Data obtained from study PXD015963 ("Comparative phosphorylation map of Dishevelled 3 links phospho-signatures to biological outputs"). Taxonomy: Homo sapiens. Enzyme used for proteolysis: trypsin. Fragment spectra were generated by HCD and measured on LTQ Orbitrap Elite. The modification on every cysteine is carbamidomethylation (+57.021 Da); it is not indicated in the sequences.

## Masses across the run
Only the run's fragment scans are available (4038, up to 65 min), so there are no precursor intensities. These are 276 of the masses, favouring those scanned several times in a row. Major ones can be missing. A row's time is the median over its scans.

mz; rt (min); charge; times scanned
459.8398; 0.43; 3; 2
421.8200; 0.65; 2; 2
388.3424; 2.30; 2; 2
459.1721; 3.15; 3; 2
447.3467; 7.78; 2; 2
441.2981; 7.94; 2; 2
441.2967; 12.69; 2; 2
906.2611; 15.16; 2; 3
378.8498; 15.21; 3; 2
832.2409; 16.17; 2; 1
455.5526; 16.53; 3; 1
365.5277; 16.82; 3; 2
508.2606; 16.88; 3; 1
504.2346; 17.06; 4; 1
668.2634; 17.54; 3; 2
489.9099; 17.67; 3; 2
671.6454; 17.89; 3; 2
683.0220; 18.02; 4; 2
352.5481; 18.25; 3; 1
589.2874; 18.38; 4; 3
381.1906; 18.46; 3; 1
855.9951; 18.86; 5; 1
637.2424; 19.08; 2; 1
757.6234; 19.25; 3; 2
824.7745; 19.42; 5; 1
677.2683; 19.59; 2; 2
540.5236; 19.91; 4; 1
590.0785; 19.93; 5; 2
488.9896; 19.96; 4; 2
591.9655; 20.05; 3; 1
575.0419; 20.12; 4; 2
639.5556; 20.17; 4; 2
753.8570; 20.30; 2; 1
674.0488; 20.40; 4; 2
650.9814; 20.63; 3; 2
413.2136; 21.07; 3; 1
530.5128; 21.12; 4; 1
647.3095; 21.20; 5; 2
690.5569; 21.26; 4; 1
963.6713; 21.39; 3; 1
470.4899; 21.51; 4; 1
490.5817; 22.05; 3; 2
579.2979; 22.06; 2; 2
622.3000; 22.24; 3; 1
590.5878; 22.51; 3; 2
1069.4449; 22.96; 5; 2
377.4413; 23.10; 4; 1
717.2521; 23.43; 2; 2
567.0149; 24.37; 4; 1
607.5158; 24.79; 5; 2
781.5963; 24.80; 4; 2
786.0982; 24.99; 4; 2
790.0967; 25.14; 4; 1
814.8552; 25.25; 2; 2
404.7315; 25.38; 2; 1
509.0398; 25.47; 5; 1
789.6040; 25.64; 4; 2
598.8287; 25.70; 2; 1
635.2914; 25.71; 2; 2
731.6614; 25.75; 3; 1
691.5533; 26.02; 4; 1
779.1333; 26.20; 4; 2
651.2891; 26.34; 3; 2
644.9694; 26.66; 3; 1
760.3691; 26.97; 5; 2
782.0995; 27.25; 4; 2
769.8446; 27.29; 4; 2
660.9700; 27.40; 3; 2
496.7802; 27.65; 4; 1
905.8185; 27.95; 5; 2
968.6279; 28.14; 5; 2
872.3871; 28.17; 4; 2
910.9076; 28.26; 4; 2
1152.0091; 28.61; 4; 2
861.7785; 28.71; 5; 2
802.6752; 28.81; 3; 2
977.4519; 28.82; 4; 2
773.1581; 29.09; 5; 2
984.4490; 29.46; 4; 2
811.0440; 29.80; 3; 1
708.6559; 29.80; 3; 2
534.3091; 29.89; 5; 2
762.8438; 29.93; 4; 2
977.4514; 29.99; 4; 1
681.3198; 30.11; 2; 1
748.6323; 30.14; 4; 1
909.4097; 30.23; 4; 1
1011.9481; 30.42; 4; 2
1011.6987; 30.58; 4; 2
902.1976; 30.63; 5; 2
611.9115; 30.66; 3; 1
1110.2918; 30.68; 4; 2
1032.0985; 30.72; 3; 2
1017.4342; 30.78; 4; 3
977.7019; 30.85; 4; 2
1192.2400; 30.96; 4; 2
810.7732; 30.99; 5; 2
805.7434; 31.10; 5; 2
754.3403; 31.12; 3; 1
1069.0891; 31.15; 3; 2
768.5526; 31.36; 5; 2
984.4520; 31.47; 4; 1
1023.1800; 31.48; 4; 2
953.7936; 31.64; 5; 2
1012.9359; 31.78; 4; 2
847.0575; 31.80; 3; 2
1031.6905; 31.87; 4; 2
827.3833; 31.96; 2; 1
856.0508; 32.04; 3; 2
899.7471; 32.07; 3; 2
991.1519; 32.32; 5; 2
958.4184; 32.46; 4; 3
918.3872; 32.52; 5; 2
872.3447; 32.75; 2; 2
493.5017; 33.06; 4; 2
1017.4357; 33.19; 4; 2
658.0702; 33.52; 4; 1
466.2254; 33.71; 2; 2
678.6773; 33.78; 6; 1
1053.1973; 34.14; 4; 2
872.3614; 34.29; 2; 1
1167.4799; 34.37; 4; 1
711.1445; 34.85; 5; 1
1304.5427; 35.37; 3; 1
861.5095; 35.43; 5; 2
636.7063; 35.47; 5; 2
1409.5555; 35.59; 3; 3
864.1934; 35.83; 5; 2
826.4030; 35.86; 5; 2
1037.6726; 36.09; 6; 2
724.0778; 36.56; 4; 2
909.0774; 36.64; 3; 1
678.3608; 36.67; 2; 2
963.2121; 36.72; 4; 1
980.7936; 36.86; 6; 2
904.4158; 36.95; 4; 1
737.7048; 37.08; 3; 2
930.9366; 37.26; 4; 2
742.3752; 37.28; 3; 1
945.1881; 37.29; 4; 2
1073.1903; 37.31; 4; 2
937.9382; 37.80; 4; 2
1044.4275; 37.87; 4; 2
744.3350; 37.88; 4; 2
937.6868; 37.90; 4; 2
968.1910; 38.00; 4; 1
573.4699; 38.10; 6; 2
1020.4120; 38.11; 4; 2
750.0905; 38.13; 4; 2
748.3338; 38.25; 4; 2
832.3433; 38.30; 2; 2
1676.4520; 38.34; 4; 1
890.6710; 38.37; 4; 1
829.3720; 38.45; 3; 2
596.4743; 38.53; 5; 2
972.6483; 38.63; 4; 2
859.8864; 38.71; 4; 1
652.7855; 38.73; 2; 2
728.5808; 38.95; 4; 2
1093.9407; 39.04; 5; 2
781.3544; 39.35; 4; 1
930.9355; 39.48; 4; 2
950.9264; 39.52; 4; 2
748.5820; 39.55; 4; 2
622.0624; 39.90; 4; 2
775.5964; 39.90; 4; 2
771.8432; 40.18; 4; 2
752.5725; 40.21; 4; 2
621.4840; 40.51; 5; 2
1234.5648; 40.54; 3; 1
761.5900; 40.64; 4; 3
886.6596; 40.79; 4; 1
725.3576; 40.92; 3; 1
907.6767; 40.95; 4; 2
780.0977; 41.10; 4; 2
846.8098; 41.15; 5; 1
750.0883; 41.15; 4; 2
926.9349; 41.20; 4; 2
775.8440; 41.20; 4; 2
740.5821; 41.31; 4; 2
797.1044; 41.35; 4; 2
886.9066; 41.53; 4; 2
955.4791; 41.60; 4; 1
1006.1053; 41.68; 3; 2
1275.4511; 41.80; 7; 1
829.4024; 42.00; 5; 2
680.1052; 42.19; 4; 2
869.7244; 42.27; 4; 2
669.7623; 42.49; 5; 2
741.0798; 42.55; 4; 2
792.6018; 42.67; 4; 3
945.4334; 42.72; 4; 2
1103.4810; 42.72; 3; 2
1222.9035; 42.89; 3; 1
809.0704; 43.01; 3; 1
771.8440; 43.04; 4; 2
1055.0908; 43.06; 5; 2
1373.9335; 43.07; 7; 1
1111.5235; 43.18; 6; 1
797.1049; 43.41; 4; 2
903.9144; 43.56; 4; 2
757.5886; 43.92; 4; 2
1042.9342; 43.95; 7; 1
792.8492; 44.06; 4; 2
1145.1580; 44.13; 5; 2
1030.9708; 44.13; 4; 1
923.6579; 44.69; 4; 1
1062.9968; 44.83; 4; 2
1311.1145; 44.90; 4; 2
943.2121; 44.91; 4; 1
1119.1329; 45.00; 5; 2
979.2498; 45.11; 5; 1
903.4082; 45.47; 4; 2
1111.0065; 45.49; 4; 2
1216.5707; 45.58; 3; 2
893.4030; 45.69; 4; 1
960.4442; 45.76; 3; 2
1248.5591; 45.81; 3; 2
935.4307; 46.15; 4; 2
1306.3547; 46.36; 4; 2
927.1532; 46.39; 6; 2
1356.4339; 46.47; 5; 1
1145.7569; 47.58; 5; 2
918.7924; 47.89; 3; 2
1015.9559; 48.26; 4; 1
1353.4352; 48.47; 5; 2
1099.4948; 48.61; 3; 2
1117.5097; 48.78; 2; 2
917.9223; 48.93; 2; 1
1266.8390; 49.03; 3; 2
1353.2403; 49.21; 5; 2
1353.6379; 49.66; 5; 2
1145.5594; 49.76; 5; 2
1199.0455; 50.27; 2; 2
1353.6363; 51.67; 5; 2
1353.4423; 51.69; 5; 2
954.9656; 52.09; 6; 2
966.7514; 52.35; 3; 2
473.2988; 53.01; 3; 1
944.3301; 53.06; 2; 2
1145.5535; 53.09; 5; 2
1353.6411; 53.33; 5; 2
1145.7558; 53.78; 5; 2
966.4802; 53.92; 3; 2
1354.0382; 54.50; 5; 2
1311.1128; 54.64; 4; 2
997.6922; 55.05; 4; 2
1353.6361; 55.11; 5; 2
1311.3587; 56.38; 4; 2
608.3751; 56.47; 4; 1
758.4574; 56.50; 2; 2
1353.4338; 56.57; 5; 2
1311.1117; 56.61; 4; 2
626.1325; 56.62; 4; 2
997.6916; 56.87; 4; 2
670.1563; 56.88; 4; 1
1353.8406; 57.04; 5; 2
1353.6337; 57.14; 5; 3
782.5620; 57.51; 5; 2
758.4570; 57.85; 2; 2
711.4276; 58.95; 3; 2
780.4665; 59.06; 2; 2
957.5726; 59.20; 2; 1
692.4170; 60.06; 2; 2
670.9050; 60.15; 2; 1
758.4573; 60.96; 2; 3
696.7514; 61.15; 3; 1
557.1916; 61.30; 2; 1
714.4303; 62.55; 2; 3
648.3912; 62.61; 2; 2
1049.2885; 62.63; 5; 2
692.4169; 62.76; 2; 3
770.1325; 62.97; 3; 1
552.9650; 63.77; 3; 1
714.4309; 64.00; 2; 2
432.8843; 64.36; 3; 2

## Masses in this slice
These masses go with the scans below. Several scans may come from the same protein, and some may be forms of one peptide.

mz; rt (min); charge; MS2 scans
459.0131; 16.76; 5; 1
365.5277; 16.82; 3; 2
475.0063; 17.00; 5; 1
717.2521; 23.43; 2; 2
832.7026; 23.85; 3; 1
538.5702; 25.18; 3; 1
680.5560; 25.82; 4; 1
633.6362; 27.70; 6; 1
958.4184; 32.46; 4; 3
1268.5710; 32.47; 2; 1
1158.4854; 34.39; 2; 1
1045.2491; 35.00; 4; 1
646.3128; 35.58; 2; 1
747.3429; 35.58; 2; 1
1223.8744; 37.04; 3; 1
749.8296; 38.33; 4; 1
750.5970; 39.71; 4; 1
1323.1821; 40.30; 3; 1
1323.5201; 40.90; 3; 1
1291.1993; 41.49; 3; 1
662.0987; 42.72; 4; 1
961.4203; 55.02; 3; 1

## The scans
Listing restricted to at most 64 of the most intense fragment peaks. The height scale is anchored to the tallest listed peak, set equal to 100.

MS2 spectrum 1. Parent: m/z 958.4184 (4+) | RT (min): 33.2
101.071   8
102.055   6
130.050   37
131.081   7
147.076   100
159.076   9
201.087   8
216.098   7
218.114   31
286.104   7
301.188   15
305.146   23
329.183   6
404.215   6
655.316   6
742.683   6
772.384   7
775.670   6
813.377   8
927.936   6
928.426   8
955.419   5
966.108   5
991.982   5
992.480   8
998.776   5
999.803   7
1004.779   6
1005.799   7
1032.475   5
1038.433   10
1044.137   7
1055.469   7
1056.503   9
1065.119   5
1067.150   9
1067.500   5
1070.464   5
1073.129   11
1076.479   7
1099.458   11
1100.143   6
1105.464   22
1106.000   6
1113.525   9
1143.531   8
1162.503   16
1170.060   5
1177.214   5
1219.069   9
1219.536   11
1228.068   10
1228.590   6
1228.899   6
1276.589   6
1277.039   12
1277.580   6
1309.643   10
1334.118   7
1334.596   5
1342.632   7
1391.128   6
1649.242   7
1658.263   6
Assignment: TGGIGDSRPPSFHPHAGGGS[+79.9663]QENLDNDTETDSLVSAQ, probability 90%
Peak annotations: 101.071 -> Imm-Q, 102.055 -> Imm-E, 130.050 -> y1-NH3, 131.081 -> a2, 147.076 -> y1, 159.076 -> b2, 201.087 -> y2-NH3, 216.098 -> b3, 218.114 -> y2, 301.188 -> a4, 305.146 -> y3, 329.183 -> b4, 404.215 -> y4, 655.316 -> b13++, 772.384 -> b15++, 927.936 -> b20-H3PO4++, 1032.475 -> y10-H2O, 1105.464 -> b22++, 1162.503 -> b23++, 1170.060 -> b24-H3PO4++, 1309.643 -> b13

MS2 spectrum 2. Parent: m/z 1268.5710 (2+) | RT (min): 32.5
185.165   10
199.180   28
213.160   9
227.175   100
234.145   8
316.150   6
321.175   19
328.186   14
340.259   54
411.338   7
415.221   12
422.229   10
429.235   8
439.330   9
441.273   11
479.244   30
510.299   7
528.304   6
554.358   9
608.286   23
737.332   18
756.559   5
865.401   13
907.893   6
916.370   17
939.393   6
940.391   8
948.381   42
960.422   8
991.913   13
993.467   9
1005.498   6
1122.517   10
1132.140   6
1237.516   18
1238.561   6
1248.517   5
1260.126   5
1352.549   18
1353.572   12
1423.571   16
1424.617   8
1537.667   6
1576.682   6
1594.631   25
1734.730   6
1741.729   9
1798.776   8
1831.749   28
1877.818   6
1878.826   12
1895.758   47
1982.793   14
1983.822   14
Assignment: ILLVDSPGM[+15.9949]GNADDEQQEEGTSSK, probability 95%
Peak annotations: 185.165 -> internal LV-CO, 199.180 -> a2, 213.160 -> internal LV, 227.175 -> b2, 234.145 -> y2, 321.175 -> y3, 328.186 -> internal LVD, 340.259 -> b3, 415.221 -> internal LVDS, 422.229 -> y4, 439.330 -> b4, 441.273 -> internal LLVD, 479.244 -> y5, 554.358 -> b5, 608.286 -> y6, 737.332 -> y7, 865.401 -> y8, 939.393 -> y18-H2O++, 948.381 -> y18++, 991.913 -> y19++, 993.467 -> y9, 1237.516 -> y11, 1352.549 -> y12, 1423.571 -> y13, 1594.631 -> y15, 1831.749 -> y18-CH4SO, 1895.758 -> y18, 1982.793 -> y19

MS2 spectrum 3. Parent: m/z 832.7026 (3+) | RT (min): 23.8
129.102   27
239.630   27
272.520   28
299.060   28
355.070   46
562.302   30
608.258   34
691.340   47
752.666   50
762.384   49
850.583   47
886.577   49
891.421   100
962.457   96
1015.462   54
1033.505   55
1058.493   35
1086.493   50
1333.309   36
Assignment: ARSEAAEAGN[+0.9840]GAETM[+15.9949]AAEAESAQTR, probability 70%
Peak annotations: 562.302 -> y5, 608.258 -> b13++, 691.340 -> y6, 762.384 -> y7, 891.421 -> y8, 962.457 -> y9, 1015.462 -> b11, 1033.505 -> y10, 1058.493 -> a12, 1086.493 -> b12

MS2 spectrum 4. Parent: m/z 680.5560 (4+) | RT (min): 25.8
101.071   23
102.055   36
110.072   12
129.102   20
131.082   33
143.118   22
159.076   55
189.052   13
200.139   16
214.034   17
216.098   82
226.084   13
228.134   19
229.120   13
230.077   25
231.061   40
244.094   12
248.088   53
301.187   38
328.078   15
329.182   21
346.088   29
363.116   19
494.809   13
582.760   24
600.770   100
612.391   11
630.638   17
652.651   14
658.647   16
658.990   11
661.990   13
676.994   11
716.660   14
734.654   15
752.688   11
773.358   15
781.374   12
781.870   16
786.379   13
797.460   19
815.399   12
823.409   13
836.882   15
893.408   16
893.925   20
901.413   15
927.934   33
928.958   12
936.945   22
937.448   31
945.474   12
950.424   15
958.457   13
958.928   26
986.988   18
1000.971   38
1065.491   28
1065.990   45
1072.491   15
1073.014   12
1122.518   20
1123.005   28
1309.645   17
Relative to scan 1, the neutral mass is about 1111.45 Da lighter. The peaks in common include that scan's b2, b3, b4 and b13.
Assignment: TGGIGDSRPPSFHPHAGGGSQENLDND, probability 90%
Peak annotations: 101.071 -> Imm-Q, 102.055 -> Imm-E, 110.072 -> Imm-H, 131.082 -> a2, 159.076 -> b2, 216.098 -> b3, 228.134 -> internal GGI, 230.077 -> y2-H2O, 231.061 -> y2-NH3, 248.088 -> y2, 301.187 -> a4, 329.182 -> b4, 346.088 -> y3-NH3, 363.116 -> y3, 786.379 -> b24+++, 823.409 -> b9-H2O, 927.934 -> b20-H2O++, 936.945 -> b20++, 937.448 -> b20++ 13C, 1000.971 -> b21++, 1065.491 -> b22++, 1065.990 -> b22++ 13C, 1122.518 -> b23++, 1309.645 -> b13

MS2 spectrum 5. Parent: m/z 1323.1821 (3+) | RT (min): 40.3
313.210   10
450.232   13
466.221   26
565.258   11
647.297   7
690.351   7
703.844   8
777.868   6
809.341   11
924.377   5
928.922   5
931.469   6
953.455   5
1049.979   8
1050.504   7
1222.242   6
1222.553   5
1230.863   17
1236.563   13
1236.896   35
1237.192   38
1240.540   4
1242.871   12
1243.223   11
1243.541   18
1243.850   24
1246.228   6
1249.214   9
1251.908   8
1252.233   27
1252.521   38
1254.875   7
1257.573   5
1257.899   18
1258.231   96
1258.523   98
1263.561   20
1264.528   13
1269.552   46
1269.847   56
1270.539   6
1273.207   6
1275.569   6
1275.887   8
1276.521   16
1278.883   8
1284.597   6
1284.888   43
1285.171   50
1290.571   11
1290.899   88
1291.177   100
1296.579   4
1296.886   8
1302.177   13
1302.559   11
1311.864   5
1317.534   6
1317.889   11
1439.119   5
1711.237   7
Assignment: RREPGGYDSSSTLM[+15.9949]SSELETTS[+79.9663]FFDS[+79.9663]DEDDSTSR, probability 25% or RREPGGYDSSSTLM[+15.9949]SSELET[+79.9663]TSFFDS[+79.9663]DEDDSTSR, probability 20% or RREPGGYDSSSTLM[+15.9949]SSELETT[+79.9663]SFFDS[+79.9663]DEDDSTSR, probability 15% or RREPGGYDSSSTLM[+15.9949]SSELET[+79.9663]TS[+79.9663]FFDSDEDDSTSR, probability 5%
Peak annotations for the leading candidate: 313.210 -> b2, 450.232 -> y4, 466.221 -> b8++, 565.258 -> y5, 647.297 -> b12++, 703.844 -> b13++, 809.341 -> y7, 924.377 -> y8, 928.922 -> b17++, 1049.979 -> b19++, 1275.569 -> b12-H2O, 1317.534 -> precursor-NH3+++, 1439.119 -> b25++

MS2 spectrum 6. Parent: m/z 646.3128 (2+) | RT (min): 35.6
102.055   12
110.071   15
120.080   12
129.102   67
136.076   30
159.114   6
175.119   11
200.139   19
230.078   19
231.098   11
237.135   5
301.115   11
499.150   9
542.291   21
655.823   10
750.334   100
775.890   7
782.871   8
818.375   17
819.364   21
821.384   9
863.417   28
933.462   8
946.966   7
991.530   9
Assignment: DNAKLPCFNGR, probability 99%
Peak annotations: 120.080 -> Imm-F, 175.119 -> y1, 200.139 -> internal AK, 230.078 -> b2, 301.115 -> b3, 542.291 -> b5, 750.334 -> y6, 863.417 -> y7

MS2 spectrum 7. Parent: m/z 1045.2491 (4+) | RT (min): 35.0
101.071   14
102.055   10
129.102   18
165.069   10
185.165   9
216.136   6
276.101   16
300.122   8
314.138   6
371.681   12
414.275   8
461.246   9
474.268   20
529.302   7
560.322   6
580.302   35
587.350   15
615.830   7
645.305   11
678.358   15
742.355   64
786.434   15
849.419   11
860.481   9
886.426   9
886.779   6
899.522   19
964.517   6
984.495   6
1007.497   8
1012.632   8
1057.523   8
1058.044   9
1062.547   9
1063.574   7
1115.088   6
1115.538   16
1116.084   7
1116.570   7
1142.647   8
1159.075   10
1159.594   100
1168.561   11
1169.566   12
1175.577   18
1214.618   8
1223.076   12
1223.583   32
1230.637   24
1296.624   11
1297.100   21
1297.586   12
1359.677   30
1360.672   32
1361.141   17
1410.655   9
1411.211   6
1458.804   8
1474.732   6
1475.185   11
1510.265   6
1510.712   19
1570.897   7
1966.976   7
Assignment: VSKVDTGVILEEGELKDDGEDSEM[+15.9949]QVEAPSDSSVIAQQK, probability 90%
Peak annotations: 101.071 -> Imm-Q, 102.055 -> Imm-E, 129.102 -> y1-H2O, 300.122 -> internal PSD, 414.275 -> b4, 474.268 -> y4, 529.302 -> b5, 580.302 -> y11++, 587.350 -> y5, 615.830 -> y12++, 786.434 -> b8, 860.481 -> y8, 899.522 -> b9, 984.495 -> b19-NH3++, 1057.523 -> b20++, 1062.547 -> y10, 1159.594 -> y11, 1223.076 -> b23++, 1223.583 -> b23++ 13C, 1230.637 -> y12, 1359.677 -> y13, 1360.672 -> y13 13C, 1966.976 -> b19-H2O

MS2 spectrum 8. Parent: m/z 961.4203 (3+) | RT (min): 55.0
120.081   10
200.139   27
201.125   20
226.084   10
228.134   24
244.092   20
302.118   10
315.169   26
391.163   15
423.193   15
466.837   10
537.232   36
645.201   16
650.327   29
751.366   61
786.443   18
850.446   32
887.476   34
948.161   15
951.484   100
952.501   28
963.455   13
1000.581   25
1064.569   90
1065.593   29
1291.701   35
Assignment: none found

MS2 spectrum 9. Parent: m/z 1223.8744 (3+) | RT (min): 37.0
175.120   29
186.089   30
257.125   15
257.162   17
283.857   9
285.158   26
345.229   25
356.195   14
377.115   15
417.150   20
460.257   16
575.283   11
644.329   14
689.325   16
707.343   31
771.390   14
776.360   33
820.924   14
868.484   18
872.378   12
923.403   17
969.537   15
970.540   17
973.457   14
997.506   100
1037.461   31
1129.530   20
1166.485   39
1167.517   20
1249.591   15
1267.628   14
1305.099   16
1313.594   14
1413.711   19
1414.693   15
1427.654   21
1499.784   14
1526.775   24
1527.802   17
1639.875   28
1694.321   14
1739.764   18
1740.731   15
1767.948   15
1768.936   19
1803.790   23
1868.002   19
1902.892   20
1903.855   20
Assignment: GGAVAADGRIEPGDMLLQVNDVNFENMS[+79.9663]NDDAVR, probability 90%
Peak annotations: 175.120 -> y1, 186.089 -> b3, 257.162 -> y2-NH3, 285.158 -> b4, 345.229 -> y3, 356.195 -> b5, 460.257 -> y4, 575.283 -> y5, 689.325 -> y6, 997.506 -> b11, 1249.591 -> b14-NH3, 1739.764 -> b33-NH3++

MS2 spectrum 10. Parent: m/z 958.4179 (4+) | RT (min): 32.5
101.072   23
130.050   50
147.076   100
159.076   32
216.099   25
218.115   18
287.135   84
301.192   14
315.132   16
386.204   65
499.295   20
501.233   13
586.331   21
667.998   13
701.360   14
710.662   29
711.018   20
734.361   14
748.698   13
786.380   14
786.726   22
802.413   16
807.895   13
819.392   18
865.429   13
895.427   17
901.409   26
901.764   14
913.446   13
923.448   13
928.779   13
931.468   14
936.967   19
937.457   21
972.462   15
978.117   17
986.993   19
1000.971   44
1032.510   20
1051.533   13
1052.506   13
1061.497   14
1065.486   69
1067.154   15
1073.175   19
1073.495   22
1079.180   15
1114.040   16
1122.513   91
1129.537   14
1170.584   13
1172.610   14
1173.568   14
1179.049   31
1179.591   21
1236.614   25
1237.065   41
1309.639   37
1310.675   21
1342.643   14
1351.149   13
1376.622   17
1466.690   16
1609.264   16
The same precursor as scan 1. A modification may sit on another residue here, which would move the fragments between the two sites. Recurring here: scan 1's b2, b3, b13, y1 and y2.
Assignment: TGGIGDSRPPSFHPHAGGGSQENLDNDTETDSLVS[+79.9663]AQ, probability 60% or TGGIGDSRPPSFHPHAGGGSQENLDNDTETDS[+79.9663]LVSAQ, probability 20% or TGGIGDSRPPSFHPHAGGGSQENLDNDT[+79.9663]ETDSLVSAQ, probability 5% or TGGIGDSRPPSFHPHAGGGSQENLDNDTET[+79.9663]DSLVSAQ, probability 5%
Peak annotations for the leading candidate: 101.072 -> Imm-Q, 130.050 -> y1-NH3, 147.076 -> y1, 159.076 -> b2, 216.099 -> b3, 218.115 -> y2, 287.135 -> y3-H3PO4, 386.204 -> b5, 499.295 -> y5-H3PO4, 501.233 -> b6, 586.331 -> y6-H3PO4, 701.360 -> y7-H3PO4, 710.662 -> b22+++, 786.380 -> b24+++, 807.895 -> b16++, 1000.971 -> b21++, 1065.486 -> b22++, 1122.513 -> b23++, 1179.049 -> b24++, 1309.639 -> b13

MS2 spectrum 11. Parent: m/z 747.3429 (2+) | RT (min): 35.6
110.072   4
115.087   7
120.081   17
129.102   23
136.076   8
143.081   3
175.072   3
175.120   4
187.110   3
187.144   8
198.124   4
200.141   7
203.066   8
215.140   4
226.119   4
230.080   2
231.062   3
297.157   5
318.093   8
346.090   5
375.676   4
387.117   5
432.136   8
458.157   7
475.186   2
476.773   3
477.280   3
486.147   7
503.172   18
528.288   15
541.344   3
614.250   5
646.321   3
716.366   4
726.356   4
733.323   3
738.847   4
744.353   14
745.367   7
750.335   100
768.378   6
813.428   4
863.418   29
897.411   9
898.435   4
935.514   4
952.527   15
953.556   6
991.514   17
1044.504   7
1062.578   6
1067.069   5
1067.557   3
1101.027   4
Compared with scan 6, this peptide measures about 202.06 Da heavier. The peaks in common include that scan's y1, y6 and y7. Shifted by that mass: that scan's b2 to 432.136 (b4 here), b3 to 503.172 (b5 here), b5 to 744.353 (b7 here).
Assignment: SDDNAKLPCFNGR, probability 99%
Peak annotations: 120.081 -> Imm-F, 175.072 -> a2, 175.120 -> y1, 200.141 -> internal AK, 203.066 -> b2, 231.062 -> internal DD, 318.093 -> b3, 432.136 -> b4, 486.147 -> b5-NH3, 503.172 -> b5, 646.321 -> y11++, 744.353 -> b7, 750.335 -> y6, 863.418 -> y7, 991.514 -> y8

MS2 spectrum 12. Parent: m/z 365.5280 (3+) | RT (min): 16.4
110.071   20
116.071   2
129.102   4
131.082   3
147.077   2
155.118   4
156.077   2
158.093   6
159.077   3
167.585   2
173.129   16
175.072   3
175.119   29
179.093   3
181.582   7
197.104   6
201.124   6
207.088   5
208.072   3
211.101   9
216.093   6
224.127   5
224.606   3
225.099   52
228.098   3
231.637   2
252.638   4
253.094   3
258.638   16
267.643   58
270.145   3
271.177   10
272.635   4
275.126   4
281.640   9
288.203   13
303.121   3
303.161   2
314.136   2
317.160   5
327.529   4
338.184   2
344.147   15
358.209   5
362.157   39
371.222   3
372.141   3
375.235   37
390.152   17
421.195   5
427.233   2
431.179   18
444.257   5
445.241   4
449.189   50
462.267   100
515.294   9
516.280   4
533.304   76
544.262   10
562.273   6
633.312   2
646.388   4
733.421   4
Assignment: SHHSLASSLR, probability 99%
Peak annotations: 110.071 -> Imm-H, 131.082 -> internal AS-CO, 147.077 -> internal SS-CO, 158.093 -> y1-NH3, 159.077 -> internal AS, 173.129 -> internal SL-CO, 175.072 -> internal SS, 175.119 -> y1, 181.582 -> b3++, 197.104 -> a2, 201.124 -> internal SL, 207.088 -> b2-H2O, 216.093 -> b4-H2O++, 225.099 -> b2, 231.637 -> y4++, 271.177 -> y2-NH3, 272.635 -> b5-H2O++, 275.126 -> internal HH, 281.640 -> b5++, 288.203 -> y2, 317.160 -> b6++, 338.184 -> internal HSL, 344.147 -> b3-H2O, 358.209 -> y3-NH3, 362.157 -> b3, 375.235 -> y3, 421.195 -> a4, 427.233 -> y8-NH3++, 431.179 -> b4-H2O, 444.257 -> y4-H2O, 445.241 -> y4-NH3, 449.189 -> b4, 462.267 -> y4, 515.294 -> y5-H2O, 516.280 -> y5-NH3, 533.304 -> y5, 544.262 -> b5-H2O, 562.273 -> b5, 633.312 -> b6, 646.388 -> y6, 733.421 -> y7

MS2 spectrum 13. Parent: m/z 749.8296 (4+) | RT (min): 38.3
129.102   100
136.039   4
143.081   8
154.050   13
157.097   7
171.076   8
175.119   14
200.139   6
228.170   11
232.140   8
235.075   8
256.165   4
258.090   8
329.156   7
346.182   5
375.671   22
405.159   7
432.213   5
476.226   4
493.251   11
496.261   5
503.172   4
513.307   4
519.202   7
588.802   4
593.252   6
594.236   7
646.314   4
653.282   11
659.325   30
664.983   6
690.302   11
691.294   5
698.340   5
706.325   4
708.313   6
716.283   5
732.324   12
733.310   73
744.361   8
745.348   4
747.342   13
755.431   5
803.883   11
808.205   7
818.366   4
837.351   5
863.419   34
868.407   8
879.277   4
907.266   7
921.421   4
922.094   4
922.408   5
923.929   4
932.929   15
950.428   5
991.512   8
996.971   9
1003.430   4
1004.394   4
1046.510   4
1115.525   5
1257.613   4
Compared with scan 11, this peptide measures about 1502.62 Da heavier. Shared peaks include that scan's y1, y7, y8 and y11++.
Assignment: SM[+15.9949]DDDFGVVKEEISDDNAKLPCFNGR with a sodium ion in place of a proton (+21.982 Da); the site is not settled, probability 90%
Peak annotations: 129.102 -> internal GV-CO, 157.097 -> internal GV, 171.076 -> b2-CH4SO, 175.119 -> y1, 200.139 -> internal AK, 228.170 -> internal VK, 232.140 -> y2, 235.075 -> b2, 256.165 -> internal GVV, 258.090 -> internal PC, 329.156 -> y3-NH3, 346.182 -> y3, 375.671 -> y6++, 405.159 -> internal PCF, 432.213 -> y7++, 476.226 -> y4-NH3, 493.251 -> y4, 496.261 -> y8++, 519.202 -> internal PCFN, 588.802 -> y10++, 646.314 -> y11++, 653.282 -> y5, 664.983 -> y17+++, 733.310 -> y6-NH3, 747.342 -> y13++, 803.883 -> y14++, 863.419 -> y7, 868.407 -> y15++, 921.421 -> y24+++, 923.929 -> y16-H2O++, 932.929 -> y16++, 991.512 -> y8, 996.971 -> y17++, 1046.510 -> y18++

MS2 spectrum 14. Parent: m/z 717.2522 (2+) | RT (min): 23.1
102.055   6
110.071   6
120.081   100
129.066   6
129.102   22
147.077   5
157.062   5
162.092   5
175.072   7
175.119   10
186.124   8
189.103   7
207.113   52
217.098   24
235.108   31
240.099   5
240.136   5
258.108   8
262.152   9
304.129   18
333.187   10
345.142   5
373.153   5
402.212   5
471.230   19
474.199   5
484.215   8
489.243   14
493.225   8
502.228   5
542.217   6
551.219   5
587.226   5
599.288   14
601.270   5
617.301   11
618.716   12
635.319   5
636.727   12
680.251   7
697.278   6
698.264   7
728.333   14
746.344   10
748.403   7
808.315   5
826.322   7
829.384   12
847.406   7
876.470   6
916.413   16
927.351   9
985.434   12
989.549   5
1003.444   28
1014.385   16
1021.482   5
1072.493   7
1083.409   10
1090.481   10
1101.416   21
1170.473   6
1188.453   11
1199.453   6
Assignment: FSSST[+79.9663]EQSS[+79.9663]ASR, probability 75% or FSSST[+79.9663]EQS[+79.9663]SASR, probability 10% or FSSS[+79.9663]TEQSS[+79.9663]ASR, probability 5%
Peak annotations for the leading candidate: 102.055 -> Imm-E, 120.081 -> Imm-F, 147.077 -> internal SS-CO, 157.062 -> internal SS-H2O, 175.072 -> internal SS, 175.119 -> y1, 207.113 -> a2, 217.098 -> b2-H2O, 235.108 -> b2, 240.099 -> internal EQ-H2O, 258.108 -> internal EQ, 262.152 -> y2, 304.129 -> b3-H2O, 333.187 -> y3, 345.142 -> internal EQS, 402.212 -> y4-H3PO4, 489.243 -> y5-H3PO4, 551.219 -> y10-H3PO4++, 587.226 -> y5, 617.301 -> y6-H3PO4, 746.344 -> y7-H3PO4, 927.351 -> y8-H3PO4, 1014.385 -> y9-H3PO4, 1101.416 -> y10-H3PO4, 1188.453 -> y11-H3PO4

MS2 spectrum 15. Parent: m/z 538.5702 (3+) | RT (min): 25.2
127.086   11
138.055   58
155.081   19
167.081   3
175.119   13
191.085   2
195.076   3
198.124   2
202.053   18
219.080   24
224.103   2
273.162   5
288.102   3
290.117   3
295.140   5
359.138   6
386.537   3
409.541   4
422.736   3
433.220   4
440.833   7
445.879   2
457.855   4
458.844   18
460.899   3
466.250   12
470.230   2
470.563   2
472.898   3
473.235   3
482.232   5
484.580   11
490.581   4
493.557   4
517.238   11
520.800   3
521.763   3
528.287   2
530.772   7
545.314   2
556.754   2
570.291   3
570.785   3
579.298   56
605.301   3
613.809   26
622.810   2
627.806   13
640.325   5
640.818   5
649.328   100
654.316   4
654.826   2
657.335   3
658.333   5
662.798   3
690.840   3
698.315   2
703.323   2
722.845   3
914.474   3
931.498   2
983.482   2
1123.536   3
Assignment: AM[+15.9949]AS[+79.9663]PESGLEVRDR, probability 99%
Peak annotations: 155.081 -> b2-CH4SO, 175.119 -> y1, 191.085 -> a2, 219.080 -> b2, 273.162 -> y4++, 290.117 -> b3, 359.138 -> b4-H3PO4, 422.736 -> y7++, 466.250 -> y8++, 517.238 -> precursor-CH4SO+++, 521.763 -> y9-H2O++, 528.287 -> y4-NH3, 530.772 -> y9++, 545.314 -> y4, 570.291 -> y10-H2O++, 570.785 -> y10-NH3++, 579.298 -> y10++, 613.809 -> y11-H3PO4++, 649.328 -> y12-H3PO4++, 657.335 -> y5-NH3, 662.798 -> y11++, 698.315 -> y12++, 722.845 -> y13-H3PO4++, 914.474 -> y8-NH3, 931.498 -> y8

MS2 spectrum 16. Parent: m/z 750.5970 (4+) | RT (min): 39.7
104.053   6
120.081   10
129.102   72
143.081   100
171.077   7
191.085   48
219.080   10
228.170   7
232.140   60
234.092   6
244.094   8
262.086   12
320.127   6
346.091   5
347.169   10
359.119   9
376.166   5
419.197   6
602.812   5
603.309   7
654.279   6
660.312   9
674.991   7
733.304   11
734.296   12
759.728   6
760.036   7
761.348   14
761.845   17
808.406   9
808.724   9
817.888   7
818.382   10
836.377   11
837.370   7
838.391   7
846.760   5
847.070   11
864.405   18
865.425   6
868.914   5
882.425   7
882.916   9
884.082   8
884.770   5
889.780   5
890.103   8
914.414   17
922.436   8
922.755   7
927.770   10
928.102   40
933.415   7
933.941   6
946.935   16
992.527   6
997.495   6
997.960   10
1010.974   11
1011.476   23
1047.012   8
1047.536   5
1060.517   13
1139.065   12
Assignment: SMDQDFGVVKEEISDDNARLPCFNGR, probability 90%
Peak annotations: 104.053 -> Imm-M, 120.081 -> Imm-F, 191.085 -> a2, 219.080 -> b2, 232.140 -> y2, 320.127 -> internal DFG, 359.119 -> internal DQD, 419.197 -> internal DFGV, 602.812 -> y10++, 603.309 -> y10++ 13C, 660.312 -> y11++, 733.304 -> y6-NH3, 761.348 -> y13++, 761.845 -> y13++ 13C, 808.406 -> y21+++, 817.888 -> y14++, 818.382 -> y14++ 13C, 836.377 -> b22+++, 882.425 -> y15++, 927.770 -> y24+++, 946.935 -> y16++, 1010.974 -> y17++, 1011.476 -> y17++ 13C, 1060.517 -> y18++

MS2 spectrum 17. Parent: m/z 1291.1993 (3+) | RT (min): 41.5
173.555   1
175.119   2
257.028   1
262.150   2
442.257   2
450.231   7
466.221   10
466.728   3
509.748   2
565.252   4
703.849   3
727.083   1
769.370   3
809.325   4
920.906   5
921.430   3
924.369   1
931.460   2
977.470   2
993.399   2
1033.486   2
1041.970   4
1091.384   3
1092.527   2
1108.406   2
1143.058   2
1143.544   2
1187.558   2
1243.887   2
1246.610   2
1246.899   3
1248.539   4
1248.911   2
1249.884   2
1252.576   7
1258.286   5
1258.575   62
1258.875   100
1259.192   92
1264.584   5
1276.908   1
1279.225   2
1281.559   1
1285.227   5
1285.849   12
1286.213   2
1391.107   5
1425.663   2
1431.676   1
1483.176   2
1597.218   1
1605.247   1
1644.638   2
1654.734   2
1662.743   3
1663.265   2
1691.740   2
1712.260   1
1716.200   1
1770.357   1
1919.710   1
Assignment: RREPGGYDSSSTLMSSELETTSFFDS[+79.9663]DEDDSTSR, probability 80%
Peak annotations: 175.119 -> y1, 262.150 -> y2, 442.257 -> b3, 450.231 -> y4, 466.221 -> b8++, 509.748 -> b9++, 565.252 -> y5, 703.849 -> b13++, 769.370 -> b14++, 809.325 -> y7, 920.906 -> b17++, 924.369 -> y8, 977.470 -> b18++, 1041.970 -> b19++, 1108.406 -> y10-H3PO4, 1391.107 -> b25++

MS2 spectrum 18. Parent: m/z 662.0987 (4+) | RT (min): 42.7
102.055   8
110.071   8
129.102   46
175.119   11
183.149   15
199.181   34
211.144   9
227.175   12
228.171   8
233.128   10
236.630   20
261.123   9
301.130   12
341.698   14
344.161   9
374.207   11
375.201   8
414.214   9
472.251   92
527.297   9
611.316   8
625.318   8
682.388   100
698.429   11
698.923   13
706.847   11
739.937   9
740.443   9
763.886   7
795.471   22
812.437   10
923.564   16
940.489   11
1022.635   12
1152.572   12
Assignment: IIYHLDGQET[+79.9663]PYLVKLPLPAER, probability 99%
Peak annotations: 102.055 -> Imm-E, 110.071 -> Imm-H, 175.119 -> y1, 183.149 -> internal LP-CO, 199.181 -> a2, 211.144 -> internal LP, 227.175 -> b2, 228.171 -> internal VK, 233.128 -> internal PY-CO, 236.630 -> y4++, 261.123 -> internal PY, 301.130 -> internal YH, 341.698 -> y6++, 374.207 -> internal PYL, 375.201 -> y3, 414.214 -> internal IYH, 472.251 -> y4, 527.297 -> b4, 625.318 -> b11-H3PO4++, 682.388 -> y6, 698.429 -> y12++, 706.847 -> b12-H3PO4++, 739.937 -> y13-H3PO4++, 740.443 -> y13-H3PO4++ 13C, 795.471 -> y7, 812.437 -> b7, 923.564 -> y8, 940.489 -> b8, 1022.635 -> y9, 1152.572 -> b10-H3PO4

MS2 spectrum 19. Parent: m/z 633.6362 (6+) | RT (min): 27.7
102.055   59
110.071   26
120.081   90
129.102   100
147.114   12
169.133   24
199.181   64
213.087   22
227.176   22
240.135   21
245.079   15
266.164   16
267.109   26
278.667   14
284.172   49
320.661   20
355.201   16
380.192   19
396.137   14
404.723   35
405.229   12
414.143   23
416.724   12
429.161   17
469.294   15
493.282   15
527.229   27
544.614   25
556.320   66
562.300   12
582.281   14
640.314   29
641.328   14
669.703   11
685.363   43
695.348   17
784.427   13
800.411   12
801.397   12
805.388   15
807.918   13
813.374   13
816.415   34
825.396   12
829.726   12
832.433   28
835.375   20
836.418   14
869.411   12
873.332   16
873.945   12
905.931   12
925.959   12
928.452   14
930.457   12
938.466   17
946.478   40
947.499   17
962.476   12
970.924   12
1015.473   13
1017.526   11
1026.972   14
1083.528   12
Assignment: ILEHM[+15.9949]PVSNQKPDTDEAEDPEKM[+15.9949]LANFESGKHK, probability 99%
Peak annotations: 102.055 -> Imm-E, 110.071 -> Imm-H, 120.081 -> Imm-F, 129.102 -> y1-H2O, 147.114 -> y1, 199.181 -> a2, 213.087 -> internal PD, 227.176 -> b2, 245.079 -> internal DE, 266.164 -> y2-H2O, 267.109 -> internal EH, 278.667 -> y5++, 284.172 -> y2, 320.661 -> b5++, 355.201 -> internal PEK, 380.192 -> internal LEH, 396.137 -> internal EHM[+15.9949]-H2O, 414.143 -> internal EHM[+15.9949], 416.724 -> y7++, 429.161 -> internal PDTD, 469.294 -> y4, 493.282 -> b4, 527.229 -> internal LEHM[+15.9949], 544.614 -> y14+++, 556.320 -> y5, 640.314 -> b5, 685.363 -> y6, 816.415 -> y14++, 832.433 -> y7, 835.375 -> y22+++, 873.945 -> y15++, 928.452 -> y8-H2O, 938.466 -> y16++, 946.478 -> y8, 1017.526 -> y9

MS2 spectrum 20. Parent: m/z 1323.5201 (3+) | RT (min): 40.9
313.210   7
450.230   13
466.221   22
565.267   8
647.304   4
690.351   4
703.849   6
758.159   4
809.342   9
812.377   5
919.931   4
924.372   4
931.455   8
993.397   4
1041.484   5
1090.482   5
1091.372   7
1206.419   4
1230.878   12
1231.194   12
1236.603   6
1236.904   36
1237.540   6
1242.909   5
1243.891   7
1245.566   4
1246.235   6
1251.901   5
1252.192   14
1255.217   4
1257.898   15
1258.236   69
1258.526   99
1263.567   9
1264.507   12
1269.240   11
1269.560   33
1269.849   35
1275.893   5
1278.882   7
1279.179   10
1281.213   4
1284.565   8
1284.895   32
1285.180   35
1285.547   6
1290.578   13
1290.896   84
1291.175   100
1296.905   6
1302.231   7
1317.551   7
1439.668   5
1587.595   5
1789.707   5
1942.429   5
Assignment: RREPGGYDSSSTLM[+15.9949]SS[+79.9663]ELETTSFFDS[+79.9663]DEDDSTSR isolated at M+1, probability 30% or RREPGGYDSSSTLM[+15.9949]S[+79.9663]SELETTSFFDS[+79.9663]DEDDSTSR isolated at M+1, probability 25% or RREPGGYDSSSTLM[+15.9949]SSELETT[+79.9663]SFFDS[+79.9663]DEDDSTSR isolated at M+1, probability 10% or RREPGGYDSSSTLM[+15.9949]SSELETTS[+79.9663]FFDS[+79.9663]DEDDSTSR isolated at M+1, probability 10%
Peak annotations for the leading candidate: 565.267 -> y5, 647.304 -> b12++, 703.849 -> b13++, 809.342 -> y7, 812.377 -> b15-NH3++, 924.372 -> y8, 931.455 -> b8, 993.397 -> y9-H3PO4, 1091.372 -> y9

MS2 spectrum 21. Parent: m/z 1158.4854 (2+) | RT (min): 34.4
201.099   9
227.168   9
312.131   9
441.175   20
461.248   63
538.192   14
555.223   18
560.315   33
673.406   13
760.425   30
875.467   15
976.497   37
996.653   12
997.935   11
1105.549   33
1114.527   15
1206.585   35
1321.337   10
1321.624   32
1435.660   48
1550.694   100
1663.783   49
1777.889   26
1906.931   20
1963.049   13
Assignment: GGS[+79.9663]QENLDNDTETDSLVSAQR, probability 99%
Peak annotations: 312.131 -> b4-H3PO4, 441.175 -> b5-H3PO4, 461.248 -> y4, 555.223 -> b6-H3PO4, 560.315 -> y5, 673.406 -> y6, 760.425 -> y7, 875.467 -> y8, 976.497 -> y9, 1105.549 -> y10, 1206.585 -> y11, 1321.624 -> y12, 1435.660 -> y13, 1550.694 -> y14, 1663.783 -> y15

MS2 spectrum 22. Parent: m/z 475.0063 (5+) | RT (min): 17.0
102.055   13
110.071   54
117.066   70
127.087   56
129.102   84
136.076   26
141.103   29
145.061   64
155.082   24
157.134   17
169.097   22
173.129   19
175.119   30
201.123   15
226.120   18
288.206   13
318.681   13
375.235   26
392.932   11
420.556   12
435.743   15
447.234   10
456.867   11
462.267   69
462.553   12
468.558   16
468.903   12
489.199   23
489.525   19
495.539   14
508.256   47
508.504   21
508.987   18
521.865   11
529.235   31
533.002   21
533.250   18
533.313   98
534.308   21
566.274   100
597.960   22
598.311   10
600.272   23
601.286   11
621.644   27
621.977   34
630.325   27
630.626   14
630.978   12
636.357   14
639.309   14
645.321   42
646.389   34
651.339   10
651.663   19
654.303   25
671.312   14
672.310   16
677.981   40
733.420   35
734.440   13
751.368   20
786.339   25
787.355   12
Assignment: SGPAAS[+79.9663]EHS[+79.9663]HRSHHSLASSLR, probability 35% or SGPAAS[+79.9663]EHSHRS[+79.9663]HHSLASSLR, probability 25% or SGPAASEHS[+79.9663]HRS[+79.9663]HHSLASSLR, probability 20%
Peak annotations for the leading candidate: 102.055 -> Imm-E, 110.071 -> Imm-H, 117.066 -> a2, 145.061 -> b2, 175.119 -> y1, 226.120 -> internal GPA, 288.206 -> y2, 375.235 -> y3, 435.743 -> y8++, 462.267 -> y4, 646.389 -> y6, 733.420 -> y7

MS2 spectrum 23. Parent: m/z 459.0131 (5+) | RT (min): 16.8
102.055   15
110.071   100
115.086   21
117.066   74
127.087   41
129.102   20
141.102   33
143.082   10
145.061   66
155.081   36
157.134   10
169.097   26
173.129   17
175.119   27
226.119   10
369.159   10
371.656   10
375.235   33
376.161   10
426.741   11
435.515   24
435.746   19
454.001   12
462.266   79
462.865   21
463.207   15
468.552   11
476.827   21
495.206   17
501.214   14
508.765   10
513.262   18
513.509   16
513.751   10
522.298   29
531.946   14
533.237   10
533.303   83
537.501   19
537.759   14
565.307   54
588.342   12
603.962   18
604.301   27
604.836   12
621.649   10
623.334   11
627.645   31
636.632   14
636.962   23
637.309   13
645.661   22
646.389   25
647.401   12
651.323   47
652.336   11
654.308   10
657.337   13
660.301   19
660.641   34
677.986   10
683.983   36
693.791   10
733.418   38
Assignment: SGPAAS[+79.9663]EHSHRSHHSLASSLR, probability 45% or SGPAASEHS[+79.9663]HRSHHSLASSLR, probability 30% or SGPAASEHSHRS[+79.9663]HHSLASSLR, probability 20%
Peak annotations for the leading candidate: 102.055 -> Imm-E, 110.071 -> Imm-H, 115.086 -> internal AA-CO, 117.066 -> a2, 127.087 -> internal GP-CO, 141.102 -> internal PA-CO, 143.082 -> internal AA, 145.061 -> b2, 155.081 -> internal GP, 169.097 -> internal PA, 175.119 -> y1, 226.119 -> internal GPA, 375.235 -> y3, 426.741 -> y8-H2O++, 435.746 -> y8++, 462.266 -> y4, 533.303 -> y5, 636.632 -> y16+++, 636.962 -> y16+++ 13C, 646.389 -> y6, 660.301 -> y17+++, 660.641 -> y17+++ 13C, 683.983 -> y18+++, 733.418 -> y7

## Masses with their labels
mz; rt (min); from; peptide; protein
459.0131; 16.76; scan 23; SGPAAS[+79.9663]EHSHRSHHSLASSLR (site uncertain); DVL3
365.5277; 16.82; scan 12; SHHSLASSLR; DVL3
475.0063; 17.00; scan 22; SGPAAS[+79.9663]EHS[+79.9663]HRSHHSLASSLR (site uncertain); DVL3
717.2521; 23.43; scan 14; FSSST[+79.9663]EQSS[+79.9663]ASR (site uncertain); DVL3 (or a close relative)
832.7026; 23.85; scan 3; ARSEAAEAGN[+0.9840]GAETM[+15.9949]AAEAESAQTR (uncertain); AKAP8, if the peptide is right
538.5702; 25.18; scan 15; AM[+15.9949]AS[+79.9663]PESGLEVRDR; DVL3
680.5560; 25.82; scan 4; TGGIGDSRPPSFHPHAGGGSQENLDND; DVL3
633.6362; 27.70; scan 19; ILEHM[+15.9949]PVSNQKPDTDEAEDPEKM[+15.9949]LANFESGKHK; DDX23
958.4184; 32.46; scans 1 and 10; TGGIGDSRPPSFHPHAGGGS[+79.9663]QENLDNDTETDSLVSAQ; DVL3
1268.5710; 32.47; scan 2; ILLVDSPGM[+15.9949]GNADDEQQEEGTSSK; GTF3C4
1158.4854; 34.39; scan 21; GGS[+79.9663]QENLDNDTETDSLVSAQR; DVL3
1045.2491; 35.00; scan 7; VSKVDTGVILEEGELKDDGEDSEM[+15.9949]QVEAPSDSSVIAQQK; CPSF2
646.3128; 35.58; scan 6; DNAKLPCFNGR; DVL3 (or a close relative)
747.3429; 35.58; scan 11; SDDNAKLPCFNGR; DVL3
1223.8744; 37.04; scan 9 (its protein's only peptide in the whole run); GGAVAADGRIEPGDMLLQVNDVNFENMS[+79.9663]NDDAVR; DVL1P1 (or a close relative) (rests on one peptide)
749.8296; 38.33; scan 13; SM[+15.9949]DDDFGVVKEEISDDNAKLPCFNGR, carrying a sodium ion in place of a proton (+21.982 Da) at an undetermined site; DVL3
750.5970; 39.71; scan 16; SMDQDFGVVKEEISDDNARLPCFNGR; DVL2
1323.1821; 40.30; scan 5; RREPGGYDSSSTLM[+15.9949]SSELETTS[+79.9663]FFDS[+79.9663]DEDDSTSR (only a guess); DVL3, if the peptide is right
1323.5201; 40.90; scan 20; RREPGGYDSSSTLM[+15.9949]SS[+79.9663]ELETTSFFDS[+79.9663]DEDDSTSR isolated at M+1 (only a guess); DVL3, if the peptide is right
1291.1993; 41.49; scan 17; RREPGGYDSSSTLMSSELETTSFFDS[+79.9663]DEDDSTSR (uncertain); DVL3, if the peptide is right
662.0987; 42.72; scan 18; IIYHLDGQET[+79.9663]PYLVKLPLPAER; DVL3
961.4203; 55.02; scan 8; unknown; -

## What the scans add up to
- Scans 1, 4, 6, 10, 11, 12, 13, 14, 15, 18, 21, 22 and 23: 11 peptides of Segment polarity protein dishevelled homolog DVL-3 (DVL3, Q92997). These scans cover residues 6-27, 48-73, 106-143, 201-212, 418-431 and 625-645 of its 716 residues. 2 of the peptides could also come from a close relative. Scans 5, 17 and 20 may belong here too.